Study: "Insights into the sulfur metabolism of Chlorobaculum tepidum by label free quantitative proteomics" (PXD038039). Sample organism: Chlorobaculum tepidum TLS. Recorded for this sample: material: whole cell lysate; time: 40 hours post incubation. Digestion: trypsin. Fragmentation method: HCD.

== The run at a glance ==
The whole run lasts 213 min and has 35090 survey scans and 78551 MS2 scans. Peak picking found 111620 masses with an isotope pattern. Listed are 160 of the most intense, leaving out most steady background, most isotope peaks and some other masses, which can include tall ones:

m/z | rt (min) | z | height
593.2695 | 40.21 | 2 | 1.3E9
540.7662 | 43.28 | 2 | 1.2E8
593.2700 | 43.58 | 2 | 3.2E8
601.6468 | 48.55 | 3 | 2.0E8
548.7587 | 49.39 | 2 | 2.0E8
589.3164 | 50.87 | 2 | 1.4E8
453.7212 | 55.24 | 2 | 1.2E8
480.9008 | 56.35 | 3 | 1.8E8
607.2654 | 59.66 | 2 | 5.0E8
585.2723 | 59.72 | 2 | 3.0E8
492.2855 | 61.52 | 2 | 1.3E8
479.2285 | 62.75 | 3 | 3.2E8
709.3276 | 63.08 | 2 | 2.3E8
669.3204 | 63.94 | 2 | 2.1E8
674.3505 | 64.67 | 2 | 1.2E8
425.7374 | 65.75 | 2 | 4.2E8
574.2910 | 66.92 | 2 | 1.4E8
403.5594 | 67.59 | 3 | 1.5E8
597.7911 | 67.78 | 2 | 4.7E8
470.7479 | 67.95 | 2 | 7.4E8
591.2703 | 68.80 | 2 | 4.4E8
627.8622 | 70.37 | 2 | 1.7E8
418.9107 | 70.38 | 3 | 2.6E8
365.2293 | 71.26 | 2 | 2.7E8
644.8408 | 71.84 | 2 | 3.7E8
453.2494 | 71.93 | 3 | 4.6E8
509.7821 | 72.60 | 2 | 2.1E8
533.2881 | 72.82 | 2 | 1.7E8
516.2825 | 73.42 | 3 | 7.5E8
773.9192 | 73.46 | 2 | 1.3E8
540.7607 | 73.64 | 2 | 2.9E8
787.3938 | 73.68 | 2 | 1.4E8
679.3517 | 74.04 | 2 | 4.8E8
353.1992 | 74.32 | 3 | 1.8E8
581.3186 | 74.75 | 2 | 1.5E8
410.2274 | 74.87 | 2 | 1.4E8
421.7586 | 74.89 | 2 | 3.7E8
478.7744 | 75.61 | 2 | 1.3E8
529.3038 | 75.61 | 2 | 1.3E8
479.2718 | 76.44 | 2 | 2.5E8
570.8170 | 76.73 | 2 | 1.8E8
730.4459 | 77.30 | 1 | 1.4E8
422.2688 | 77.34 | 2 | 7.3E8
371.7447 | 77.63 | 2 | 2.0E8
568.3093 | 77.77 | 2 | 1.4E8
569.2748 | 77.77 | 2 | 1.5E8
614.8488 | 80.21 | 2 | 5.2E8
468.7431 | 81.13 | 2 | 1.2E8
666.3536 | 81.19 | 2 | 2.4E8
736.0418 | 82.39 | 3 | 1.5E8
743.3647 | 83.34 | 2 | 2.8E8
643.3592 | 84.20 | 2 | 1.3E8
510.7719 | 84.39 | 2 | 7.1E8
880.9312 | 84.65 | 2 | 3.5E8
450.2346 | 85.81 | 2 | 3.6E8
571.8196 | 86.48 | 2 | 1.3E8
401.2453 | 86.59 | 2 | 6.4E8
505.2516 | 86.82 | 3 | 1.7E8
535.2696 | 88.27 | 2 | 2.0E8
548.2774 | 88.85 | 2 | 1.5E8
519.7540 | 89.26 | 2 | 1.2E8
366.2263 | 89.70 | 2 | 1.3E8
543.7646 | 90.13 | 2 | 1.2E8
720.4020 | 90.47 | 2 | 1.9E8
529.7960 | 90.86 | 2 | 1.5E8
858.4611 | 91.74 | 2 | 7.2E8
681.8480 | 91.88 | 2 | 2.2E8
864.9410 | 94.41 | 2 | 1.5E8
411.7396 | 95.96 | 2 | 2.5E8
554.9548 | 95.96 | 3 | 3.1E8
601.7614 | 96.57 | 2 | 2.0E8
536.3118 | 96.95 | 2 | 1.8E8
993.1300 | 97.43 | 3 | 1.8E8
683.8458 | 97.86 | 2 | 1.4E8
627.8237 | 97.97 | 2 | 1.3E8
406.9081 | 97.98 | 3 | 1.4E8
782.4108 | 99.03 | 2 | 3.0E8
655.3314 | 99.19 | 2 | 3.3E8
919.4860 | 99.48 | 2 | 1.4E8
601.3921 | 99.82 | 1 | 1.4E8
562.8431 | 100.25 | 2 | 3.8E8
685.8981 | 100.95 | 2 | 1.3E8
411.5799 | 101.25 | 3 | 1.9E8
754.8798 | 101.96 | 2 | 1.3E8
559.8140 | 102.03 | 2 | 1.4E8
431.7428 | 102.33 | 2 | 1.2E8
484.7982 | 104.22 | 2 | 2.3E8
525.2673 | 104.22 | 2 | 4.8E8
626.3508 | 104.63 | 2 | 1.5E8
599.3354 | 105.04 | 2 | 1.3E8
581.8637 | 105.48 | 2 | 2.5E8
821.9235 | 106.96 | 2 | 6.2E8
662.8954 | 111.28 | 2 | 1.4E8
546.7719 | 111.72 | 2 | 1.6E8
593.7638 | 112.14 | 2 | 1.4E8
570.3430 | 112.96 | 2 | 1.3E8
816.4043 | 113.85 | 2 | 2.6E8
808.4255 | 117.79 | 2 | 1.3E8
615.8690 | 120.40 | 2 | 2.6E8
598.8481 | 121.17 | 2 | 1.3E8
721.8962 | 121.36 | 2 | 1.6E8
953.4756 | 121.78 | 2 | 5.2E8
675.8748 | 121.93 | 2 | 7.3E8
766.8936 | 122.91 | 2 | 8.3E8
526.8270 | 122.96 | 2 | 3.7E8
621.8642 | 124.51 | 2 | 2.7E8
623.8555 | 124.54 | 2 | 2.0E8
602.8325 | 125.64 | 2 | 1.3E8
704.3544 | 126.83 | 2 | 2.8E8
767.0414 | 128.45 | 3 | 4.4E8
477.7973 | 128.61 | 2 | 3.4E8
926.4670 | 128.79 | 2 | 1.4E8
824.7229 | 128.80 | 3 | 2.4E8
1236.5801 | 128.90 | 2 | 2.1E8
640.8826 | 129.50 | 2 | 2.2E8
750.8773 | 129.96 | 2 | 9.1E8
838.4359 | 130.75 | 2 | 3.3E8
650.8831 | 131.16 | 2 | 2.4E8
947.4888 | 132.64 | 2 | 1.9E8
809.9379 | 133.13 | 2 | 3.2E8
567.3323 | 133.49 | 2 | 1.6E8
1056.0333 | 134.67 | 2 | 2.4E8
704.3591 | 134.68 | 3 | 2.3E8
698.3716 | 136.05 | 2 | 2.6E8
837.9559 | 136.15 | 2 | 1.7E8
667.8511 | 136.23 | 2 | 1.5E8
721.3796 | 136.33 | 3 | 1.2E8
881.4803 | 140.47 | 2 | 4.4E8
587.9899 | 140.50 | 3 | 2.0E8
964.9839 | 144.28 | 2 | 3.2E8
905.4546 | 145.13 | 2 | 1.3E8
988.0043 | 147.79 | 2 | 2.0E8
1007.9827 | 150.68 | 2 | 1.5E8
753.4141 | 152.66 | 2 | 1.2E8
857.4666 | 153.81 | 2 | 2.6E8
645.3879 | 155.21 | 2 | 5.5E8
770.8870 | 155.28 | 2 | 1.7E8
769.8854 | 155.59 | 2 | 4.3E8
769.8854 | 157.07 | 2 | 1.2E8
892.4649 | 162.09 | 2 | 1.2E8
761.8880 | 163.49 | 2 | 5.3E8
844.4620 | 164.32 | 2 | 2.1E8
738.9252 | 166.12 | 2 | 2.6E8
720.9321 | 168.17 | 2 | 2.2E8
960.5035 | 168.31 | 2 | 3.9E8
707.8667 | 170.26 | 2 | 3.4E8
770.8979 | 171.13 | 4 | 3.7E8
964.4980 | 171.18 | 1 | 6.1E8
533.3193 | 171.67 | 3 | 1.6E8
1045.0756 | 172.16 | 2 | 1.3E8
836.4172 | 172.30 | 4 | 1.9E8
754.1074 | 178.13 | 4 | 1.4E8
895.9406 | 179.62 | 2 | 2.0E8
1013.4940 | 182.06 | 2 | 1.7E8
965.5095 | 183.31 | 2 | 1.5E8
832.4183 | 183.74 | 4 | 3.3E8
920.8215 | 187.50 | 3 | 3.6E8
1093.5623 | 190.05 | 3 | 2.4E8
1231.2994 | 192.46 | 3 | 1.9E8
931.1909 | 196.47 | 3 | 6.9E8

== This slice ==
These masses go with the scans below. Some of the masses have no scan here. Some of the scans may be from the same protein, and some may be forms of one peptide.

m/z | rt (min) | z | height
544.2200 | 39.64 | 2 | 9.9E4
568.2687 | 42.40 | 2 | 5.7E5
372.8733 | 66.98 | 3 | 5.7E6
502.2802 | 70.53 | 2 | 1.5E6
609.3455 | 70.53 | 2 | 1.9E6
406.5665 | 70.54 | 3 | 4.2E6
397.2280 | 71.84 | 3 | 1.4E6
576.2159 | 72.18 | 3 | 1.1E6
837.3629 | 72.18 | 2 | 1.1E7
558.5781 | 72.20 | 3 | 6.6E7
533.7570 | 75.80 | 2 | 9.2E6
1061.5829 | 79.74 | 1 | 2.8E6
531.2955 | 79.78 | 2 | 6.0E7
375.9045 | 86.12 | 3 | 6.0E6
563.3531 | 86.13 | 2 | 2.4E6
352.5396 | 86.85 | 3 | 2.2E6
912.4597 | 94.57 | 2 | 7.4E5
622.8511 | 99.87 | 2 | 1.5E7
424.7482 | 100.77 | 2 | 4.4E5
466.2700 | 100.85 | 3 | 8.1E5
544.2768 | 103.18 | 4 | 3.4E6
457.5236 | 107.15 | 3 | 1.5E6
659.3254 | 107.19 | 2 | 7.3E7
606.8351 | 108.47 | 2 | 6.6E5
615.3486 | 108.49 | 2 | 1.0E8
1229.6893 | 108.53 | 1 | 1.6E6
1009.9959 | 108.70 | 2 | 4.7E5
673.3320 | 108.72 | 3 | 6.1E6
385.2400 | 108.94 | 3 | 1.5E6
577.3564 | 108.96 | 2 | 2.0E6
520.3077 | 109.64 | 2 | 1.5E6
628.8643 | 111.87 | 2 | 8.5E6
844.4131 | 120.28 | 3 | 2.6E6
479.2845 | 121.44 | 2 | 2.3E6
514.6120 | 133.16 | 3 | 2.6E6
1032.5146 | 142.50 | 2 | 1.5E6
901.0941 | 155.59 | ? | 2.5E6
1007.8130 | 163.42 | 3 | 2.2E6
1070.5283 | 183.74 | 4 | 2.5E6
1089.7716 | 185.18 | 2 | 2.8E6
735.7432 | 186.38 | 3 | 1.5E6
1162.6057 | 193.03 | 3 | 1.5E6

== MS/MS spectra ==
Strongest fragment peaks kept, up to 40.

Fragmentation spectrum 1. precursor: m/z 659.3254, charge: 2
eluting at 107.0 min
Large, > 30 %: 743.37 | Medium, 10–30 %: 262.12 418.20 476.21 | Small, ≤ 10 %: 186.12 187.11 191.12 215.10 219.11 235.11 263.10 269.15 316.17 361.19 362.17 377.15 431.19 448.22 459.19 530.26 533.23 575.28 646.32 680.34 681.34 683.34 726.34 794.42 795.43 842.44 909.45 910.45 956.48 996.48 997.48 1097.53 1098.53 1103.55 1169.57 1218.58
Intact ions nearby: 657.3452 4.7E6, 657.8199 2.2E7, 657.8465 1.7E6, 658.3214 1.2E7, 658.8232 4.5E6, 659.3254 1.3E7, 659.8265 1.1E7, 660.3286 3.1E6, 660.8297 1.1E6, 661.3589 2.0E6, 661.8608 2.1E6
Proposed sequence: VDFNVPLDQDR
Reliability: 0.99
Protein: Phosphoglycerate kinase (pgk, Q8KAE1)
Matched peaks:
743.37,y6
262.12,int. FN
418.20,y3
476.21,b4
956.48,y8
842.44,y7
377.15,int. DFN
215.10,b2
575.28,b5
646.32,y5
1103.55,y9
726.34,y6-NH3
235.11,int. DF-CO
362.17,b3
533.23,y4
187.11,a2
361.19,int. FNV
448.22,a4
263.10,int. DF
459.19,b4-NH3
1218.58,y10

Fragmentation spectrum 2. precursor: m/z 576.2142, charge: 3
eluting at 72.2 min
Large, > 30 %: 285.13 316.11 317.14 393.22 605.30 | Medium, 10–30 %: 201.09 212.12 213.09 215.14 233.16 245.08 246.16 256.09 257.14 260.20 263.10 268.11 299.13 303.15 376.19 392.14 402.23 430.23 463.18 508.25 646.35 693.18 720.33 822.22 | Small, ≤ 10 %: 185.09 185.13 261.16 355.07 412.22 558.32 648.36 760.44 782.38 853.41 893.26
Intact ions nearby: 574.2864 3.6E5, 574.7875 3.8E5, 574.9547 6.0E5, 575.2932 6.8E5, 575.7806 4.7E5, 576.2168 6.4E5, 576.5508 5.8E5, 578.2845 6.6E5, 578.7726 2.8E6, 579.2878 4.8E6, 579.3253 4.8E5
Proposed sequence: FHPEEEANDPDFAR and an iron(III) ion in place of three protons (+52.911 Da), position not fixed by the fragments
Reliability: 0.90
Protein: Phosphoglycerate kinase (pgk, Q8KAE1)
Matched peaks:
605.30,y5
393.22,y3
285.13,b2
693.18,b5
508.25,y4
263.10,int. DF
303.15,y5++
822.22,b6
257.14,a2
201.09,int. EA
246.16,y2
720.33,y6
213.09,int. DP
893.26,b7
185.09,int. DP-CO

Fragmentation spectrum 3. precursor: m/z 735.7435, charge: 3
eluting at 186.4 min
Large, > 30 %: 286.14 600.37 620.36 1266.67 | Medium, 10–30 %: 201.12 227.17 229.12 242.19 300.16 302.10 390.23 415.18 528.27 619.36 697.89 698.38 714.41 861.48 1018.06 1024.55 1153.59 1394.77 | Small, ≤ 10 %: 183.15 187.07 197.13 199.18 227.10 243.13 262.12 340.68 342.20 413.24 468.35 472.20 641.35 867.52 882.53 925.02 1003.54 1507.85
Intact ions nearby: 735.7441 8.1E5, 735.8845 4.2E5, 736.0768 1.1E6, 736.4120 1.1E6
Proposed sequence: GLDADILLKLEYFNPLGSVK
Reliability: 0.99
Protein: cysteine synthase (cysK, Q8KEI9)
Matched peaks:
600.37,y6
1266.67,y11
286.14,b3
1153.59,y10
1024.55,y9
302.10,int. DAD
229.12,int. LD
714.41,y7
390.23,y4
861.48,y8
415.18,int. LDAD
1394.77,y12
697.89,y12++
300.16,int. LDA
201.12,int. LD-CO
1018.06,y18++
242.19,int. LK
227.17,int. IL
1507.85,y13
187.07,int. DA
199.18,int. IL-CO
472.20,b5
262.12,int. FN
342.20,int. DIL
468.35,int. ILLK
413.24,int. ADIL
867.52,y15++
925.02,y16++
243.13,int. LE

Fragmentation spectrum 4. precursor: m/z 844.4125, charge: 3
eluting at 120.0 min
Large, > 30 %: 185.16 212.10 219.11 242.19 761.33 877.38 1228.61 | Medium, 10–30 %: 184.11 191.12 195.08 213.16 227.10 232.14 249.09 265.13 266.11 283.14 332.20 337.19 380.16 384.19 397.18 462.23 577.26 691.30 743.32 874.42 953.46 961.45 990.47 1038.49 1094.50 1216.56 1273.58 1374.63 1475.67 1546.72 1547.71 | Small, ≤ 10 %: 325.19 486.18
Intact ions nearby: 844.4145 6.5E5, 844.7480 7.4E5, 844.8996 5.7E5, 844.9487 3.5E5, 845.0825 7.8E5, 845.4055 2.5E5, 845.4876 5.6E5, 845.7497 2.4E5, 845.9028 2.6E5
Proposed sequence: NPANPLIHQATTGPEIWNDTEGR
Reliability: 0.99
Protein: cysteine synthase (cysK, Q8KEI9)
Matched peaks:
877.38,y7
212.10,b2
283.14,b3
691.30,y6
462.23,y4
1216.56,y10
1273.58,y11
266.11,b3-NH3
990.47,y8
195.08,b2-NH3
232.14,y2
1374.63,y12
1475.67,y13
1547.71,y14 isotope
1546.72,y14
227.10,int. PE
184.11,a2
265.13,b3-H2O
380.16,b4-NH3
577.26,y5
397.18,b4
325.19,int. NPL

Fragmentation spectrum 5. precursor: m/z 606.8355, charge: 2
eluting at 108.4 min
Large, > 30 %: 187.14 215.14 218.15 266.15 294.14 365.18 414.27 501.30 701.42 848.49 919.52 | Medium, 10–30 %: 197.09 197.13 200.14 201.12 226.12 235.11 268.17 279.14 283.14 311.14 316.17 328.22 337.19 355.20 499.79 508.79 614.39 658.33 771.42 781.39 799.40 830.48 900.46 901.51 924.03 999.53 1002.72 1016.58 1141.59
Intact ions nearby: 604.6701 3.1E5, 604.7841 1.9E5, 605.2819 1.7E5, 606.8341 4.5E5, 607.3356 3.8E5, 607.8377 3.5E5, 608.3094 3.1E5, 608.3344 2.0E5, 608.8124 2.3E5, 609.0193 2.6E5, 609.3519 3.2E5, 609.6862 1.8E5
Proposed sequence: VN[-17.0265]PAFSLSPVAK
Reliability: 0.75
Protein: Phosphoglycerate kinase (pgk, Q8KAE1), if the peptide is right
Matched peaks:
294.14,b3
701.42,y7
414.27,y4
365.18,b4
218.15,y2
848.49,y8
266.15,a3
501.30,y5
919.52,y9
337.19,a4
614.39,y6
201.12,y2-NH3
268.17,int. PVA
799.40,b8
508.79,y10++
830.48,y8-H2O
197.13,int. PV
901.51,y9-H2O
197.09,b2
1016.58,y10
235.11,int. FS
316.17,int. PAF
781.39,b8-H2O
355.20,int. SPVA
200.14,y2-H2O
499.79,y10-H2O++

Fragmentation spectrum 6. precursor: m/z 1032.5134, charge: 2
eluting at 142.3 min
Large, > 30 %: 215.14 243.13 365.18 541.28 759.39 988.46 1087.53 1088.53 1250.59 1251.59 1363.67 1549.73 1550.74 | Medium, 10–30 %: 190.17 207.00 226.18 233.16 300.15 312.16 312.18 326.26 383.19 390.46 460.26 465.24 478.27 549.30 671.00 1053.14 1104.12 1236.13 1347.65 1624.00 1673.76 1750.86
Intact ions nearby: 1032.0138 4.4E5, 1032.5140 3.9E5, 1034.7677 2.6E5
Proposed sequence: ELASLGEIYVNDAFGTAHR isolated at M+1
Reliability: 0.99
Protein: Phosphoglycerate kinase (pgk, Q8KAE1)
Matched peaks:
1251.59,y11 isotope
1550.74,y14 isotope
759.39,y7
1250.59,y11
1549.73,y14
988.46,y9
1088.53,y10 isotope
1087.53,y10
215.14,a2
1363.67,y12
541.28,y5
243.13,b2
383.19,b4-H2O
300.15,int. LGE
312.18,y2

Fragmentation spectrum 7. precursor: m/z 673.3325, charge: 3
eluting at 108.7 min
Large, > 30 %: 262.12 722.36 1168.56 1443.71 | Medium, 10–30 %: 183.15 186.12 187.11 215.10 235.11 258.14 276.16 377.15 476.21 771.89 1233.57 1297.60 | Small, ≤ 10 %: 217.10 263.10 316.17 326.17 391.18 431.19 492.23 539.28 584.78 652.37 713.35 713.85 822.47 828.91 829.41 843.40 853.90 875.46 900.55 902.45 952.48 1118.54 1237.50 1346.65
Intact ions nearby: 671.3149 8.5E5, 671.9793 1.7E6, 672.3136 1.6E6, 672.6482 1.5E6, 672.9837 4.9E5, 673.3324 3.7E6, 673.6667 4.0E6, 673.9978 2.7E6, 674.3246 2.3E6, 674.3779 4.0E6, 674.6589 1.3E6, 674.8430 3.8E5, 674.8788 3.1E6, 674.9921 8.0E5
Against scan 1, the neutral mass is about 700.34 Da heavier. Recurring here: that scan's b2 and b4. Moved by the same mass: scan 1's y3 to 1118.54 (y9 here), y4 to 1233.57 (y10 here), y5 to 1346.65 (y11 here), y6 to 1443.71 (y12 here).
Proposed sequence: VDFNVPLDQDRNITDEK
Reliability: 0.99
Protein: Phosphoglycerate kinase (pgk, Q8KAE1)
Matched peaks:
722.36,y12++
262.12,int. FN
1443.71,y12
258.14,y2-H2O
276.16,y2
215.10,b2
377.15,int. DFN
771.89,y13++
187.11,a2
476.21,b4
1233.57,y10
235.11,int. DF-CO
1118.54,y9
713.85,y12-NH3++
875.46,y7
263.10,int. DF
902.45,y15++
829.41,y14++ isotope
492.23,y4
713.35,y12-H2O++
391.18,y3
828.91,y14++
1346.65,y11
326.17,int. PLD

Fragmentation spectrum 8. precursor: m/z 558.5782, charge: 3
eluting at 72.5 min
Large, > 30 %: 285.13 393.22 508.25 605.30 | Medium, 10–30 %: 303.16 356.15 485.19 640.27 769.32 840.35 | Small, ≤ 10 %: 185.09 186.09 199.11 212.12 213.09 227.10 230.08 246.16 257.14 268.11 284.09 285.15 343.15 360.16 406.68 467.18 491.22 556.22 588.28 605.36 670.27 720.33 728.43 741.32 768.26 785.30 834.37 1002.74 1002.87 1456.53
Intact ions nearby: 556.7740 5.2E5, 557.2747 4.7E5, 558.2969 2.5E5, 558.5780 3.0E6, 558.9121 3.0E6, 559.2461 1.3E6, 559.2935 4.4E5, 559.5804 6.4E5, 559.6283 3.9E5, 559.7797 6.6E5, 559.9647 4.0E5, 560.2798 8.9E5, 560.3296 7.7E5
Relative to scan 2, this peptide measures about 52.91 Da lighter. Recurring here: that scan's b2, y2, y3, y4, y5, y5++ and y6. Shifted by that mass: that scan's b5 to 640.27, b6 to 769.32, b7 to 840.35.
Proposed sequence: FHPEEEANDPDFAR
Reliability: 0.99
Protein: Phosphoglycerate kinase (pgk, Q8KAE1)
Matched peaks:
605.30,y5
393.22,y3
285.13,b2
508.25,y4
769.32,b6
485.19,int. PEEE
303.16,y5++
356.15,int. PEE
840.35,b7
640.27,b5
720.33,y6
213.09,int. DP
227.10,int. PE
246.16,y2
230.08,int. ND
834.37,y7
257.14,a2
556.22,int. PEEEA
199.11,int. PE-CO
185.09,int. DP-CO
186.09,int. AN
670.27,int. PEEEAN
588.28,y5-NH3
741.32,a6
491.22,y4-NH3
360.16,int. PDF

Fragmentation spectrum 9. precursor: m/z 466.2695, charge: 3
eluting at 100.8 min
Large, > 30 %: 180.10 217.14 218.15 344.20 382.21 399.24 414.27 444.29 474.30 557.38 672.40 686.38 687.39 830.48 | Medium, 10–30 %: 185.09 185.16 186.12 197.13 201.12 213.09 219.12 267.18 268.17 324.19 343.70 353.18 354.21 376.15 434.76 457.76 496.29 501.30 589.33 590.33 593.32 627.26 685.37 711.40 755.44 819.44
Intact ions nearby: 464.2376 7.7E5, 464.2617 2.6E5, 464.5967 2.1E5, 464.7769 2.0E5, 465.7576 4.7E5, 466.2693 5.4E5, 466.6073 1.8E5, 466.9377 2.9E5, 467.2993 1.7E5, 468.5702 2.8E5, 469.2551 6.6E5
Proposed sequence: GKVNPAFS[-18.0106]LSPVAK
Reliability: 0.85
Protein: Phosphoglycerate kinase (pgk, Q8KAE1)
Matched peaks:
399.24,b4
414.27,y4
830.48,y8
382.21,b4-NH3
218.15,y2
590.33,b12++
186.12,b2
268.17,b3-NH3
496.29,b5
501.30,y5
201.12,y2-NH3
267.18,b3-H2O

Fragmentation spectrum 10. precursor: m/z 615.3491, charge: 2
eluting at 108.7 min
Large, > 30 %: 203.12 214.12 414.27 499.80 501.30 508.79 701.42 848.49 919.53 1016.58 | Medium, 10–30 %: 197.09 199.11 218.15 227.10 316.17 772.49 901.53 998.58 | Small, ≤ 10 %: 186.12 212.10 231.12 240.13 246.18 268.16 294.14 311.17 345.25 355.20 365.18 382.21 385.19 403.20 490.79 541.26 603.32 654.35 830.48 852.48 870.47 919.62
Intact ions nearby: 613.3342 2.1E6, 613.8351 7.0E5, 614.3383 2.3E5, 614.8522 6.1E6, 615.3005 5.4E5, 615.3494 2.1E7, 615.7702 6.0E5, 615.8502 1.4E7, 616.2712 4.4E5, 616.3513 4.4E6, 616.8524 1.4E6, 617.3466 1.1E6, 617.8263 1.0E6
Compared with scan 9, this peptide measures about 167.10 Da lighter. Recurring here: that scan's y2, y4 and y5.
Proposed sequence: VNPAFSLSPVAK
Reliability: 0.99
Protein: Phosphoglycerate kinase (pgk, Q8KAE1)
Matched peaks:
848.49,y8
1016.58,y10
701.42,y7
414.27,y4
508.79,y10++
919.53,y9
214.12,b2
501.30,y5
197.09,b2-NH3
218.15,y2
316.17,int. PAF
603.32,int. PAFSLS
212.10,int. NP
268.16,int. PVA
186.12,a2
382.21,b4
294.14,b3-NH3
403.20,int. PAFS
830.48,y8-H2O
365.18,b4-NH3
355.20,int. SPVA
311.17,b3

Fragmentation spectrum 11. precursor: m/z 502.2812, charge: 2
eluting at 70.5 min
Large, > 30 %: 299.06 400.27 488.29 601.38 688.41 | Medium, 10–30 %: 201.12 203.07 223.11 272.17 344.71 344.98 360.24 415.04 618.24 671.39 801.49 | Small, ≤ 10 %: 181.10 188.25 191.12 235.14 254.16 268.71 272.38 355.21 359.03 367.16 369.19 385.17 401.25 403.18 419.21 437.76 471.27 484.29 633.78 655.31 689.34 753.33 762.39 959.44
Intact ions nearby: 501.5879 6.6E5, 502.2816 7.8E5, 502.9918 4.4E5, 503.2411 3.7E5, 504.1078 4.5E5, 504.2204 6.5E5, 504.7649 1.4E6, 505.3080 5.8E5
Proposed sequence: SDISLQGKR
Reliability: 0.99
Protein: Phosphoglycerate kinase (pgk, Q8KAE1)
Matched peaks:
688.41,y6
601.38,y5
488.29,y4
801.49,y7
344.71,y6++
201.12,int. IS
360.24,y3
203.07,b2
671.39,y6-NH3
471.27,y4-NH3
403.18,b4
401.25,y7++
385.17,b4-H2O

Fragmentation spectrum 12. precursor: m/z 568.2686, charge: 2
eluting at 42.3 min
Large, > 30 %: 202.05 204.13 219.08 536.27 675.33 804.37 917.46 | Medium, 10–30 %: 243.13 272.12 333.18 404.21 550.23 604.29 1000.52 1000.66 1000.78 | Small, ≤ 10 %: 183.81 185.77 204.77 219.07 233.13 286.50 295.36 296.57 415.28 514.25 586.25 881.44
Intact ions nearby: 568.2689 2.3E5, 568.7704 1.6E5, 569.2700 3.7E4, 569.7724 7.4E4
Proposed sequence: AM[+15.9949]IEAAEAEGK
Reliability: 0.99
Protein: cysteine synthase (cysK, Q8KEI9)
Matched peaks:
917.46,y9
219.08,b2
804.37,y8
675.33,y7
204.13,y2
536.27,p-CH4SO++
404.21,y4
604.29,y6
333.18,y3
272.12,int. EAA
243.13,int. IE

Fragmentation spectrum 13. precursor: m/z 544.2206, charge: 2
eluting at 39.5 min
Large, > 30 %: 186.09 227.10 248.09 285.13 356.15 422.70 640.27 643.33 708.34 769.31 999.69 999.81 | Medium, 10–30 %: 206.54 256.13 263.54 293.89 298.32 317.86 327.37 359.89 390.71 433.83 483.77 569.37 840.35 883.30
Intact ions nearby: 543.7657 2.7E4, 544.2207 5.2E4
Compared with scan 8, the neutral mass is about 586.29 Da lighter. Recurring here: that scan's b2, b5, b6 and b7. Moved by the same mass: scan 8's y7 to 248.09 (y2 here).
Proposed sequence: FHPEEEAND
Reliability: 0.98
Protein: Phosphoglycerate kinase (pgk, Q8KAE1)
Matched peaks:
769.31,b6
285.13,b2
640.27,b5
356.15,int. PEE
248.09,y2
840.35,b7

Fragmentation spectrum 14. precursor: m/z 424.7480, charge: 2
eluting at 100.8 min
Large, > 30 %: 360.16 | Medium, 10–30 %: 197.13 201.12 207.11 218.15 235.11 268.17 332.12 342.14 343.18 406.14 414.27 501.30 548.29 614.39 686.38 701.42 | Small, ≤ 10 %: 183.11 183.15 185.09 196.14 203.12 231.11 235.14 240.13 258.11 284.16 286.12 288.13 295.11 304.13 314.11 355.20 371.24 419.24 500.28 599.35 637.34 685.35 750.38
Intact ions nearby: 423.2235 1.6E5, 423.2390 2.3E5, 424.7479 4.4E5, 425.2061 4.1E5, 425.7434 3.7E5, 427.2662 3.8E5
Against scan 10, this peptide measures about 381.20 Da lighter. The peaks in common include that scan's y2, y4, y5 and y7.
Proposed sequence: FSLSPVAK
Reliability: 0.99
Protein: Phosphoglycerate kinase (pgk, Q8KAE1)
Matched peaks:
414.27,y4
218.15,y2
207.11,a2
701.42,y7
501.30,y5
268.17,int. PVA
614.39,y6
235.11,b2
201.12,y2-NH3
284.16,int. SPV
355.20,int. SPVA

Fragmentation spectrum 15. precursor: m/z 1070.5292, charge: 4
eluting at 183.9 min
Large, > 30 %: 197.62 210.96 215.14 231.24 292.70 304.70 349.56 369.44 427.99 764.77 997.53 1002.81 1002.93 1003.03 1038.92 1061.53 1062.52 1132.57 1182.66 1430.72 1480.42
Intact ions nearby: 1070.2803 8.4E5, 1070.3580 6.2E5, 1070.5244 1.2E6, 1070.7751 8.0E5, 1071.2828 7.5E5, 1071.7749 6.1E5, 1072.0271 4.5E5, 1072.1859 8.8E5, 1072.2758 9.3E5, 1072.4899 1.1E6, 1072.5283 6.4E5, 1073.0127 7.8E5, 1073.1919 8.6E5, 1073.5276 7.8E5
Proposed sequence: no confident match

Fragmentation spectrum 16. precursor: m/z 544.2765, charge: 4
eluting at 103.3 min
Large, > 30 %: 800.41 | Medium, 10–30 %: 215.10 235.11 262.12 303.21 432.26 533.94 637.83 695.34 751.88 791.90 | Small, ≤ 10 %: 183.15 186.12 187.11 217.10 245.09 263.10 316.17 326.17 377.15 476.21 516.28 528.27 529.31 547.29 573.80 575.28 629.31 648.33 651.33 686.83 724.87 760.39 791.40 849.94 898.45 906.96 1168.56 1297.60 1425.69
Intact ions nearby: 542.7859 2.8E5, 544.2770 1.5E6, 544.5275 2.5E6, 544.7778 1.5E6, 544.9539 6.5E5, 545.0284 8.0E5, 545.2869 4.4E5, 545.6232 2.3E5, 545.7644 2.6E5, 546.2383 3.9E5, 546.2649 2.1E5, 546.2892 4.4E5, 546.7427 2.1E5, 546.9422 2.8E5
Compared with scan 7, this peptide measures about 156.10 Da heavier. The peaks in common include scan 7's b2 and b4. Moved by the same mass, divided by the ion's charge: scan 7's y2 to 432.26 (y3 here), y3 to 547.29 (y4 here), y4 to 648.33 (y5 here), y12++ to 800.41 (y13++ here), y13++ to 849.94 (y14++ here).
Proposed sequence: VDFNVPLDQDRNITDEKR
Reliability: 0.99
Protein: Phosphoglycerate kinase (pgk, Q8KAE1)
Matched peaks:
800.41,y13++
695.34,y11++
751.88,y12++
533.94,y13+++
262.12,int. FN
637.83,y10++
303.21,y2
235.11,int. DF-CO
215.10,b2
432.26,y3
791.90,y13-NH3++
849.94,y14++
377.15,int. DFN
187.11,a2
906.96,y15++
516.28,y8++
648.33,y5
263.10,int. DF
476.21,b4
791.40,y13-H2O++
547.29,y4
629.31,y10-NH3++
898.45,y15-NH3++
575.28,b5
326.17,int. PLD
686.83,y11-NH3++
573.80,y9++

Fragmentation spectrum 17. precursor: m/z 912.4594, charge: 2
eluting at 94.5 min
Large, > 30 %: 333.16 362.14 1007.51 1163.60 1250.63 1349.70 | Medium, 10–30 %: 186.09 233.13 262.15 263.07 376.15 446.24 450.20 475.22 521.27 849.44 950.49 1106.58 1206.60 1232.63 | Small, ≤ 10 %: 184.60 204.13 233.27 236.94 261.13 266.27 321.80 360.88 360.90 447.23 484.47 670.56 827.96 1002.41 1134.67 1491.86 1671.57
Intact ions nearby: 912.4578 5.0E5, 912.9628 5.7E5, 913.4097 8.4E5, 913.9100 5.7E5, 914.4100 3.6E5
Proposed sequence: VDM[+15.9949]LVSGVGTGGTITGTSR
Reliability: 0.99
Protein: cysteine synthase (cysK, Q8KEI9)
Matched peaks:
1250.63,y14
1007.51,y11
1163.60,y13
362.14,b3
1349.70,y15
263.07,int. DM[+15.9949]
849.44,y9
233.13,int. M[+15.9949]L-CO
475.22,b4
376.15,int. DM[+15.9949]L
1232.63,y14-H2O
950.49,y10
262.15,y2
1106.58,y12
521.27,y5
261.13,int. M[+15.9949]L
447.23,a4

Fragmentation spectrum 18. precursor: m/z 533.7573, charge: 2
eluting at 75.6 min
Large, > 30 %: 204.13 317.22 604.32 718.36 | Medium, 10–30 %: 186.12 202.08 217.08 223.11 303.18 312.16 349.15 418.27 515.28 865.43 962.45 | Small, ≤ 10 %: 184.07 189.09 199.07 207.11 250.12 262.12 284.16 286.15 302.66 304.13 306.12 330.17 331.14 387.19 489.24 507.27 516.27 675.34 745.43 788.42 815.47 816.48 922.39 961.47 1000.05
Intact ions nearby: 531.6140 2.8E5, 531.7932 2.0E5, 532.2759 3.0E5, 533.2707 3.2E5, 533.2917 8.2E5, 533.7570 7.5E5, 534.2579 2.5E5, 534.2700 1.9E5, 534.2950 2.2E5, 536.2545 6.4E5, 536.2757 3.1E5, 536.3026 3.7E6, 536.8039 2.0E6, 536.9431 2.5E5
Proposed sequence: NSFNPGQFR
Reliability: 0.98
Protein: cysteine synthase (cysK, Q8KEI9)
Matched peaks:
604.32,y5
718.36,y6
865.43,y7
202.08,b2
349.15,b3
302.66,y5++
331.14,b3-H2O
507.27,y4
184.07,b2-H2O

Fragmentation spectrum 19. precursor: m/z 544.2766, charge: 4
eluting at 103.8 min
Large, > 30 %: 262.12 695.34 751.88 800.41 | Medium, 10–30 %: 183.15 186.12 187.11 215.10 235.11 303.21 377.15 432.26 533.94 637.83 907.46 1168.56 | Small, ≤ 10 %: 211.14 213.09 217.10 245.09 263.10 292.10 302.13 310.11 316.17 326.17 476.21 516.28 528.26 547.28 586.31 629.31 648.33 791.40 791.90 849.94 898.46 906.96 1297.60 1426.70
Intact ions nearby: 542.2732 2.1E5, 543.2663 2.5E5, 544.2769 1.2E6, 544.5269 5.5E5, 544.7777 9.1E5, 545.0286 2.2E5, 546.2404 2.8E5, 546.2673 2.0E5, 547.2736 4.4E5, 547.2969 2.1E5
Same precursor as scan 16. Recurring here: that scan's y8++, y10++, y11++, y12++, y13++, y13+++, y14++ and y15++.
Proposed sequence: VDFNVPLDQDRNITDEKR
Reliability: 0.99
Protein: Phosphoglycerate kinase (pgk, Q8KAE1)
Matched peaks:
800.41,y13++
751.88,y12++
695.34,y11++
262.12,int. FN
533.94,y13+++
637.83,y10++
303.21,y2
432.26,y3
187.11,a2
215.10,b2
235.11,int. DF-CO
377.15,int. DFN
183.15,int. PL-CO
791.90,y13-NH3++
516.28,y8++
849.94,y14++
648.33,y5
476.21,b4
263.10,int. DF
791.40,y13-H2O++
547.28,y4
898.46,y15-NH3++
326.17,int. PLD
906.96,y15++
629.31,y10-NH3++
211.14,int. PL

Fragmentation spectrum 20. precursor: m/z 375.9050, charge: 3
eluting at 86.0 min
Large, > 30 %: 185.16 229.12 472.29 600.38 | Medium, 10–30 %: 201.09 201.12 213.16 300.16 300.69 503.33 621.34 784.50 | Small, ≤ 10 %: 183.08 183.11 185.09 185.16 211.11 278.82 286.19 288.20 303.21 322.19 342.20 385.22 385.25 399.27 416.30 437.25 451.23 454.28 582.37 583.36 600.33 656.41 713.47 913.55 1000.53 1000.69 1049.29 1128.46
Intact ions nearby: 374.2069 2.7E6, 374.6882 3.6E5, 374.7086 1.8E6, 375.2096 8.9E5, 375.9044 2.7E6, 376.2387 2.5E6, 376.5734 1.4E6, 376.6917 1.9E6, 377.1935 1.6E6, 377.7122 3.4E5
Proposed sequence: IVEALPSIRK
Reliability: 0.99
Protein: Phosphoglycerate kinase (pgk, Q8KAE1)
Matched peaks:
600.38,y5
185.16,a2
229.12,int. VE
503.33,y4
300.16,int. VEA
201.09,int. EA
201.12,int. SI
784.50,y7
300.69,y5++
213.16,b2
183.08,int. EA-H2O
583.36,y5-NH3
582.37,y5-H2O
713.47,y6
454.28,int. PSIR
183.11,int. SI-H2O
416.30,y3
286.19,y2-NH3
913.55,y8
303.21,y2
342.20,b3
185.09,int. PS
399.27,y3-NH3
211.11,int. VE-H2O

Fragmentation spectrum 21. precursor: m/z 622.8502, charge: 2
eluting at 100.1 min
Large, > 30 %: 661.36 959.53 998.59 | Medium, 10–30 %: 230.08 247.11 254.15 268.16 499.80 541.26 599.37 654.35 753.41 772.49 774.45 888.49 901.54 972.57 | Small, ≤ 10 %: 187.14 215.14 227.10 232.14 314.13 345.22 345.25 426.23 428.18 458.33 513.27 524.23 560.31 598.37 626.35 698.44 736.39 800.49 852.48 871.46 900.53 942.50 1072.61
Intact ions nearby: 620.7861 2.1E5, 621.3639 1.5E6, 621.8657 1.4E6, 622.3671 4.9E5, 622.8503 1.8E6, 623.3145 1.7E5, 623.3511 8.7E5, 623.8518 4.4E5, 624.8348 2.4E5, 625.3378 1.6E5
Proposed sequence: ATIANITNTIGR
Reliability: 0.99
Protein: cysteine synthase (cysK, Q8KEI9)
Matched peaks:
959.53,y9
661.36,y6
888.49,y8
774.45,y7
268.16,b3-H2O
871.46,y8-NH3
1072.61,y10
942.50,y9-NH3
560.31,y5
232.14,y2
345.22,y3
Probable second peptide in the scan: VM[+15.9949]PESNLIVVK [z=2] - b2 247.11, y3 345.25, y4 458.33, y7 772.49, y8 901.54, y9 998.59

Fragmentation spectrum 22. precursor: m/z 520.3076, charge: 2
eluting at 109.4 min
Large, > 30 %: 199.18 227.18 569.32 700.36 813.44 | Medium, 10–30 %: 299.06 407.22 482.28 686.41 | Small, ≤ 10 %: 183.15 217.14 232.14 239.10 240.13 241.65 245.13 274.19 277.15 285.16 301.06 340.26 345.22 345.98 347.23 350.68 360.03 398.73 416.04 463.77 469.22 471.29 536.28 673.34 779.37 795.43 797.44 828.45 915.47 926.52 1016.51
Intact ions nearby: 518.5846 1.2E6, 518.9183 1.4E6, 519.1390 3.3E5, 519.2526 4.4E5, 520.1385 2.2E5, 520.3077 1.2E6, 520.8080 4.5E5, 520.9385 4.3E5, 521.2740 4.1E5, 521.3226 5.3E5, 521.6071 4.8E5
Proposed sequence: LILMSHLGR
Reliability: 0.99
Protein: Phosphoglycerate kinase (pgk, Q8KAE1)
Matched peaks:
813.44,y7
199.18,a2
700.36,y6
569.32,y5
227.18,b2
407.22,y7++
482.28,y4
350.68,y6++
217.14,int. LM-CO
340.26,b3
232.14,y2
285.16,y5++
345.22,y3
926.52,y8
463.77,y8++
241.65,y4++
245.13,int. LM
469.22,int. LMSH
795.43,y7-H2O

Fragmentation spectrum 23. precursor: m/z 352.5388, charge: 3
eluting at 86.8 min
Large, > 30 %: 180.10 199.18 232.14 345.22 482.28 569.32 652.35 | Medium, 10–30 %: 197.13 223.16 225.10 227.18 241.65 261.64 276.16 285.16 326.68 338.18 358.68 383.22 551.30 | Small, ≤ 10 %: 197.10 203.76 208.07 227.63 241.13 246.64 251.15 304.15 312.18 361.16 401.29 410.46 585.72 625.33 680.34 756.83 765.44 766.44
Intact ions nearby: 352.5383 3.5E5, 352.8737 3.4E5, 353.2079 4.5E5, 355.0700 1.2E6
Relative to scan 22, the neutral mass is about 15.99 Da heavier. The peaks in common include scan 22's b2, y2, y3, y4, y4++, y5 and y5++. Moved by the same mass, divided by the ion's charge: scan 22's y6++ to 358.68.
Proposed sequence: LILM[+15.9949]SHLGR
Reliability: 0.99
Protein: Phosphoglycerate kinase (pgk, Q8KAE1)
Matched peaks:
569.32,y5
199.18,a2
652.35,y6-CH4SO
345.22,y3
482.28,y4
232.14,y2
241.65,y4++
225.10,int. SH
326.68,y6-CH4SO++
358.68,y6++
285.16,y5++
276.16,y5-H2O++
551.30,y5-H2O
338.18,int. SHL
227.18,b2
223.16,int. HL-CO
765.44,y7-CH4SO
251.15,int. HL
197.10,int. SH-CO

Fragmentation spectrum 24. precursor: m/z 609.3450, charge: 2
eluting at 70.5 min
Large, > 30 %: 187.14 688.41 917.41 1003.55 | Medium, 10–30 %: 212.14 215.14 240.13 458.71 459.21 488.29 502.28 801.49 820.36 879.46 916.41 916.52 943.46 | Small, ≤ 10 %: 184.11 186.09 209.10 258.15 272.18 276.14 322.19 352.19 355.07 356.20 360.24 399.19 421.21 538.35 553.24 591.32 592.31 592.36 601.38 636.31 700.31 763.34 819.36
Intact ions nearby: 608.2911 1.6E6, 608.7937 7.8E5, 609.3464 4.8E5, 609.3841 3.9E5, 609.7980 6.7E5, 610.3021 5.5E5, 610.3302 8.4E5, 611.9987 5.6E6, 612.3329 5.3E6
Against scan 11, this peptide measures about 214.13 Da heavier. The two peak together, so the shorter may have broken off the longer in the ion source. The peaks in common include that scan's y3, y4, y5, y6 and y7.
Proposed sequence: TLSDISLQGKR
Reliability: 0.99
Protein: Phosphoglycerate kinase (pgk, Q8KAE1)
Matched peaks:
1003.55,y9
187.14,a2
688.41,y6
215.14,b2
801.49,y7
916.52,y8
502.28,y9++
488.29,y4
186.09,int. QG
601.38,y5
360.24,y3
399.19,b4-H2O

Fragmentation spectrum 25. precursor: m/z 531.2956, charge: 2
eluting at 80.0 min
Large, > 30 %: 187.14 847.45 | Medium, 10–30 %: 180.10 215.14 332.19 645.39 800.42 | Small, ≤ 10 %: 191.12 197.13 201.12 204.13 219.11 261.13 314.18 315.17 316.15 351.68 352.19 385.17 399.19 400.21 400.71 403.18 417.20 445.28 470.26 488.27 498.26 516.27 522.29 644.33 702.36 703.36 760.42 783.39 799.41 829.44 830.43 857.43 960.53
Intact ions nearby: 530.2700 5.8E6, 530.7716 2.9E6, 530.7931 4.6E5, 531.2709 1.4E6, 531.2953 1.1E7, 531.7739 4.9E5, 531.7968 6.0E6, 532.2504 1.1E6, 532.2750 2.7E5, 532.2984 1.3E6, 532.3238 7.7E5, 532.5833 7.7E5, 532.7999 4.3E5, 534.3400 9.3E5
Relative to scan 24, the neutral mass is about 156.10 Da lighter. The peaks in common include that scan's b2. Moved by the same mass: scan 24's y3 to 204.13 (y2 here), y4 to 332.19 (y3 here), y5 to 445.28 (y4 here), y7 to 645.39 (y6 here), y8 to 760.42 (y7 here).
Proposed sequence: TLSDISLQGK
Reliability: 0.99
Protein: Phosphoglycerate kinase (pgk, Q8KAE1)
Matched peaks:
187.14,a2
847.45,y8
215.14,b2
645.39,y6
332.19,y3
760.42,y7
204.13,y2
315.17,y3-NH3
314.18,y3-H2O
445.28,y4
316.15,int. LSD
201.12,int. LS
829.44,y8-H2O
403.18,int. SDIS
197.13,b2-H2O
830.43,y8-NH3
417.20,b4
522.29,p-H2O++
960.53,y9
399.19,b4-H2O

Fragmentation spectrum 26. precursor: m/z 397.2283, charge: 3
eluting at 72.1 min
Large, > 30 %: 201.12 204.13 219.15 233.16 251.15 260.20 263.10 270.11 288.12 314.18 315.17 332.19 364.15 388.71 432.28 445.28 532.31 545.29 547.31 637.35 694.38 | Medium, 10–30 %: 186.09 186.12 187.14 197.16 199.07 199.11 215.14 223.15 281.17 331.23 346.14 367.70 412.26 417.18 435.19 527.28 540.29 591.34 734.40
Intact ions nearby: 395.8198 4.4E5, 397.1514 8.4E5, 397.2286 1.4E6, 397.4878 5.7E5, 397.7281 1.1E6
Against scan 25, this peptide measures about 128.09 Da heavier. Shared peaks include scan 25's y2, y3 and y4. Moved by the same mass: that scan's b4 to 545.29 (b5 here).
Proposed sequence: KTLSDISLQGK
Reliability: 0.90
Protein: Phosphoglycerate kinase (pgk, Q8KAE1)
Matched peaks:
545.29,b5
532.31,y5
315.17,y3-NH3
204.13,y2
314.18,y3-H2O
332.19,y3
445.28,y4
527.28,b5-H2O
186.12,y2-H2O
412.26,b4-H2O
Probable second peptide in the scan: VFDTALK [z=2] - y2 260.20, y3 331.23, y4 432.28, y5 547.31, y6 694.38

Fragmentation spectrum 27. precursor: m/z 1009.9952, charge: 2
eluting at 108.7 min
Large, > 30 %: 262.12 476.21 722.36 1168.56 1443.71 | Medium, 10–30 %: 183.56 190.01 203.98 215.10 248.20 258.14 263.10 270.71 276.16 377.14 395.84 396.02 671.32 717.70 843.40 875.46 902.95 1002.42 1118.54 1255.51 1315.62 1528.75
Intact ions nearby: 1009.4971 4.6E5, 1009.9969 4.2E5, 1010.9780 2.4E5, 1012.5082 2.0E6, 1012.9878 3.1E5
Proposed sequence: VDFNVPLDQDRNITDEK isolated at M+1
Reliability: 0.90
Protein: Phosphoglycerate kinase (pgk, Q8KAE1)
Matched peaks:
1443.71,y12
476.21,b4
262.12,int. FN
722.36,y12++
875.46,y7
1118.54,y9
258.14,y2-H2O
377.14,int. DFN
215.10,b2
276.16,y2
263.10,int. DF

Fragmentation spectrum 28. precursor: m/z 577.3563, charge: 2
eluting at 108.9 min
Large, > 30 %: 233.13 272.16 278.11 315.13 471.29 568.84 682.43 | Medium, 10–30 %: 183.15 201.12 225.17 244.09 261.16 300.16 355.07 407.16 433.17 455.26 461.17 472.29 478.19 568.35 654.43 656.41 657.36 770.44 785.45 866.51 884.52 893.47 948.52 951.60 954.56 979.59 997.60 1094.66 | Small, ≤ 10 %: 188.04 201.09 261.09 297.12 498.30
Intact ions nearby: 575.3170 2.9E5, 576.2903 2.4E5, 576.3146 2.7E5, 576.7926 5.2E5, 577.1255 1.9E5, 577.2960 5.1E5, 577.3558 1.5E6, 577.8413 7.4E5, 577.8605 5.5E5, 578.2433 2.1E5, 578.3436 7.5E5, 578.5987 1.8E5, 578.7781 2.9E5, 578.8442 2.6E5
Proposed sequence: RIVEALPSIR
Reliability: 0.99
Protein: Phosphoglycerate kinase (pgk, Q8KAE1)
Matched peaks:
568.84,p-NH3++
682.43,b6
997.60,y9
884.52,y8
951.60,a9
866.51,b8
656.41,y6
785.45,y7
455.26,y4-NH3
568.35,p-H2O++
654.43,a6
979.59,b9
300.16,int. VEA
472.29,y4
498.30,b4
Probable second peptide in the scan: SIALIADPVQK [z=2] - b2 201.12, b3 272.16, y4 471.29, y6 657.36, y7 770.44, y9 954.56

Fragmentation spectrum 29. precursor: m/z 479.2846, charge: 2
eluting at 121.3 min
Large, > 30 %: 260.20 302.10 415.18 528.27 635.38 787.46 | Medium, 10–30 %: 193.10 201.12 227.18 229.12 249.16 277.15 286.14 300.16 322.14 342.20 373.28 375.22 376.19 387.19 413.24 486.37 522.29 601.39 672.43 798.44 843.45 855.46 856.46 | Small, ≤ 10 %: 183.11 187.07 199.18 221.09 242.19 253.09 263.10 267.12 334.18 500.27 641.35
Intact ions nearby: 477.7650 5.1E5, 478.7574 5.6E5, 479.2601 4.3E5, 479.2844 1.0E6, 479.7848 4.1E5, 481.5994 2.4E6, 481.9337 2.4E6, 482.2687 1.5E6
Proposed sequence: GLDADILLK
Reliability: 0.99
Protein: cysteine synthase (cysK, Q8KEI9)
Matched peaks:
787.46,y7
260.20,y2
415.18,int. LDAD
302.10,int. DAD
373.28,y3
672.43,y6
486.37,y4
601.39,y5
300.16,int. LDA
342.20,int. DIL
286.14,b3
413.24,int. ADIL
242.19,y2-H2O
Probable second peptide in the scan: TGYLFDLK [z=2] - b3 322.14, y3 375.22, y4 522.29, y5 635.38, y6 798.44, y7 855.46

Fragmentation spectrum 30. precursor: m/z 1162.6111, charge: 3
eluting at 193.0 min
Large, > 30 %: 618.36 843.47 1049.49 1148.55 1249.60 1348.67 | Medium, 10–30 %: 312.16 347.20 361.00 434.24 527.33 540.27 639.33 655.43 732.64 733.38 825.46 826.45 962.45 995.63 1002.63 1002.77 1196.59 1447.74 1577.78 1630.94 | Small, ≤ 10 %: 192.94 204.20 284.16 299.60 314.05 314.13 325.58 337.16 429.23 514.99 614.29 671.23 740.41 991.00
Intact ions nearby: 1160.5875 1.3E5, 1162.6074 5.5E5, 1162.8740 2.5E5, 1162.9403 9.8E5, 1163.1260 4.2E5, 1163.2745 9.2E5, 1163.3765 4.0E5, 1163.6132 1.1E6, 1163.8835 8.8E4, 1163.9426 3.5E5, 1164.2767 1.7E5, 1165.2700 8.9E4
Proposed sequence: IQGIGAGFVPDVLDVSLLDEVVTVSNDDAISTAR
Reliability: 0.90
Protein: cysteine synthase (cysK, Q8KEI9)
Matched peaks:
1049.49,y10
1249.60,y12
843.47,b9
1148.55,y11
1348.67,y13
618.36,y6
434.24,y4
540.27,int. PDVLD
962.45,y9
733.38,y7
1447.74,y14
639.33,int. PDVLDV
312.16,int. VPD
825.46,b9-H2O
347.20,y3
826.45,b9-NH3
429.23,int. SLLD

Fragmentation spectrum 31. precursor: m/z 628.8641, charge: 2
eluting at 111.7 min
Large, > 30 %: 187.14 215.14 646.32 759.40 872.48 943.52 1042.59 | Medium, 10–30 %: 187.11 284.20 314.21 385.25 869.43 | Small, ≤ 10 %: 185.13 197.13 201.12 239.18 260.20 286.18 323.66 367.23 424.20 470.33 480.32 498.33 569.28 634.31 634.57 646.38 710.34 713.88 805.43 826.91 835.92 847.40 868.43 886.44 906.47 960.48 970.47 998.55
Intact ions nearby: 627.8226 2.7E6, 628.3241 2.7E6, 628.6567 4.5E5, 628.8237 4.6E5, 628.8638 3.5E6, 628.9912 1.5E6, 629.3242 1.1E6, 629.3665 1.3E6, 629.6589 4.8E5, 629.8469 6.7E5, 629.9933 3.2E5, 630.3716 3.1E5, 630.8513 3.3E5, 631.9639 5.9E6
Proposed sequence: TIVAIIPSTGER
Reliability: 0.90
Protein: cysteine synthase (cysK, Q8KEI9)
Matched peaks:
646.32,y6
187.14,a2
215.14,b2
943.52,y9
759.40,y7
1042.59,y10
872.48,y8
385.25,b4
314.21,b3
284.20,int. IVA
367.23,b4-H2O
498.33,b5
185.13,int. AI
323.66,y6++
480.32,b5-H2O
470.33,a5
197.13,b2-H2O

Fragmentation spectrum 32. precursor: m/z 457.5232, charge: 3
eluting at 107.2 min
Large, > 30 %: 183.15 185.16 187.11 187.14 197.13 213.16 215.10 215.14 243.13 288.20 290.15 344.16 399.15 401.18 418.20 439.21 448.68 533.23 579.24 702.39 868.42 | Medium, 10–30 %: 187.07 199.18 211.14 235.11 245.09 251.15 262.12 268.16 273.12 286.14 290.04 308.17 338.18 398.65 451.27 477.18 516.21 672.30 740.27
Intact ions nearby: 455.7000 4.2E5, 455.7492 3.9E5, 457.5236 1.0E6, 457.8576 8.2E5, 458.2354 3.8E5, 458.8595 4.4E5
Proposed sequence: VDFNVPLDQDR, carrying an iron(III) ion in place of three protons (+52.911 Da) at an undetermined site
Reliability: 0.40
Protein: Phosphoglycerate kinase (pgk, Q8KAE1), if the peptide is right
Matched peaks:
418.20,y3
290.15,y2
401.18,y3-NH3
344.16,b3-H2O
215.10,b2
187.11,a2
398.65,y6++
273.12,y2-NH3

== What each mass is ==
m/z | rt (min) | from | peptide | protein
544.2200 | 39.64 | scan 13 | FHPEEEAND | pgk
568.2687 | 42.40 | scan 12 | AM[+15.9949]IEAAEAEGK | cysK
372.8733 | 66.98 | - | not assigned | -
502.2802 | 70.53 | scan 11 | SDISLQGKR | pgk
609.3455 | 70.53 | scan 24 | TLSDISLQGKR | pgk
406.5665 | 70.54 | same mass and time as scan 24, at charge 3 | TLSDISLQGKR | pgk
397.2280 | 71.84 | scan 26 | KTLSDISLQGK | pgk
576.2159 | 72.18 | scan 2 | FHPEEEANDPDFAR + an iron(III) ion in place of three protons (+52.911 Da) (site open) | pgk
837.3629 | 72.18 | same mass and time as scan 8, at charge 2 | FHPEEEANDPDFAR | pgk
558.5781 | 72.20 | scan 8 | FHPEEEANDPDFAR | pgk
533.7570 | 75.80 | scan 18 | NSFNPGQFR | cysK
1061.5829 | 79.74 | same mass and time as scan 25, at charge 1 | TLSDISLQGK | pgk
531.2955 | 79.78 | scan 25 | TLSDISLQGK | pgk
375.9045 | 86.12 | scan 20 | IVEALPSIRK | pgk
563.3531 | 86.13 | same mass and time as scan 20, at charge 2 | IVEALPSIRK | pgk
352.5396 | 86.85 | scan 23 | LILM[+15.9949]SHLGR | pgk
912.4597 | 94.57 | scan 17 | VDM[+15.9949]LVSGVGTGGTITGTSR | cysK
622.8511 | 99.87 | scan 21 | ATIANITNTIGR | cysK
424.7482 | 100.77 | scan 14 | FSLSPVAK | pgk
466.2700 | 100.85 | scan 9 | GKVNPAFS[-18.0106]LSPVAK | pgk
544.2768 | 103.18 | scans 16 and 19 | VDFNVPLDQDRNITDEKR | pgk
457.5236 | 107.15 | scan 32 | VDFNVPLDQDR, carrying an iron(III) ion in place of three protons (+52.911 Da) at an undetermined site (only a guess) | pgk, if the peptide is right
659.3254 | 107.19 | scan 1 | VDFNVPLDQDR | pgk
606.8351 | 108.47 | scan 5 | VN[-17.0265]PAFSLSPVAK (uncertain) | pgk, if the peptide is right
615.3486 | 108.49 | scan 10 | VNPAFSLSPVAK | pgk
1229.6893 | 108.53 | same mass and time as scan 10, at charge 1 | VNPAFSLSPVAK | pgk
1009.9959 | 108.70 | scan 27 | VDFNVPLDQDRNITDEK isolated at M+1 | pgk
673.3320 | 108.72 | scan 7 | VDFNVPLDQDRNITDEK | pgk
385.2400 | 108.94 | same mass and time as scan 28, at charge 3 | RIVEALPSIR | pgk
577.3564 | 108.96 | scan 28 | RIVEALPSIR | pgk
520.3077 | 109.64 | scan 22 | LILMSHLGR | pgk
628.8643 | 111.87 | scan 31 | TIVAIIPSTGER | cysK
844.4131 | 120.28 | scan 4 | NPANPLIHQATTGPEIWNDTEGR | cysK
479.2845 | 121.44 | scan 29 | GLDADILLK | cysK
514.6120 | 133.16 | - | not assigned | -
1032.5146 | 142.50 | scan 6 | ELASLGEIYVNDAFGTAHR isolated at M+1 | pgk
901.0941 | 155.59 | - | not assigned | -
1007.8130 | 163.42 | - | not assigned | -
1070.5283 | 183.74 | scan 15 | not assigned | -
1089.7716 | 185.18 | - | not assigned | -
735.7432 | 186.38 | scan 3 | GLDADILLKLEYFNPLGSVK | cysK
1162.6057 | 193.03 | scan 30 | IQGIGAGFVPDVLDVSLLDEVVTVSNDDAISTAR | cysK

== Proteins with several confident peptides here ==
- Scans 1, 2, 6, 7, 8, 9, 10, 11, 13, 14, 16, 19, 20, 22, 23, 24, 25, 26, 27 and 28: 16 peptides of Phosphoglycerate kinase (pgk, Q8KAE1). These scans cover residues 4-15, 20-47, 55-63, 66-79 and 120-152 of its 397 residues. Scans 5 and 32 may belong here too.
- Scans 3, 4, 12, 17, 18, 21, 29, 30 and 31: 9 peptides of cysteine synthase (cysK, Q8KEI9). These scans cover residues 2-13, 25-44, 50-60, 138-188, 220-253 and 287-298 of its 310 residues.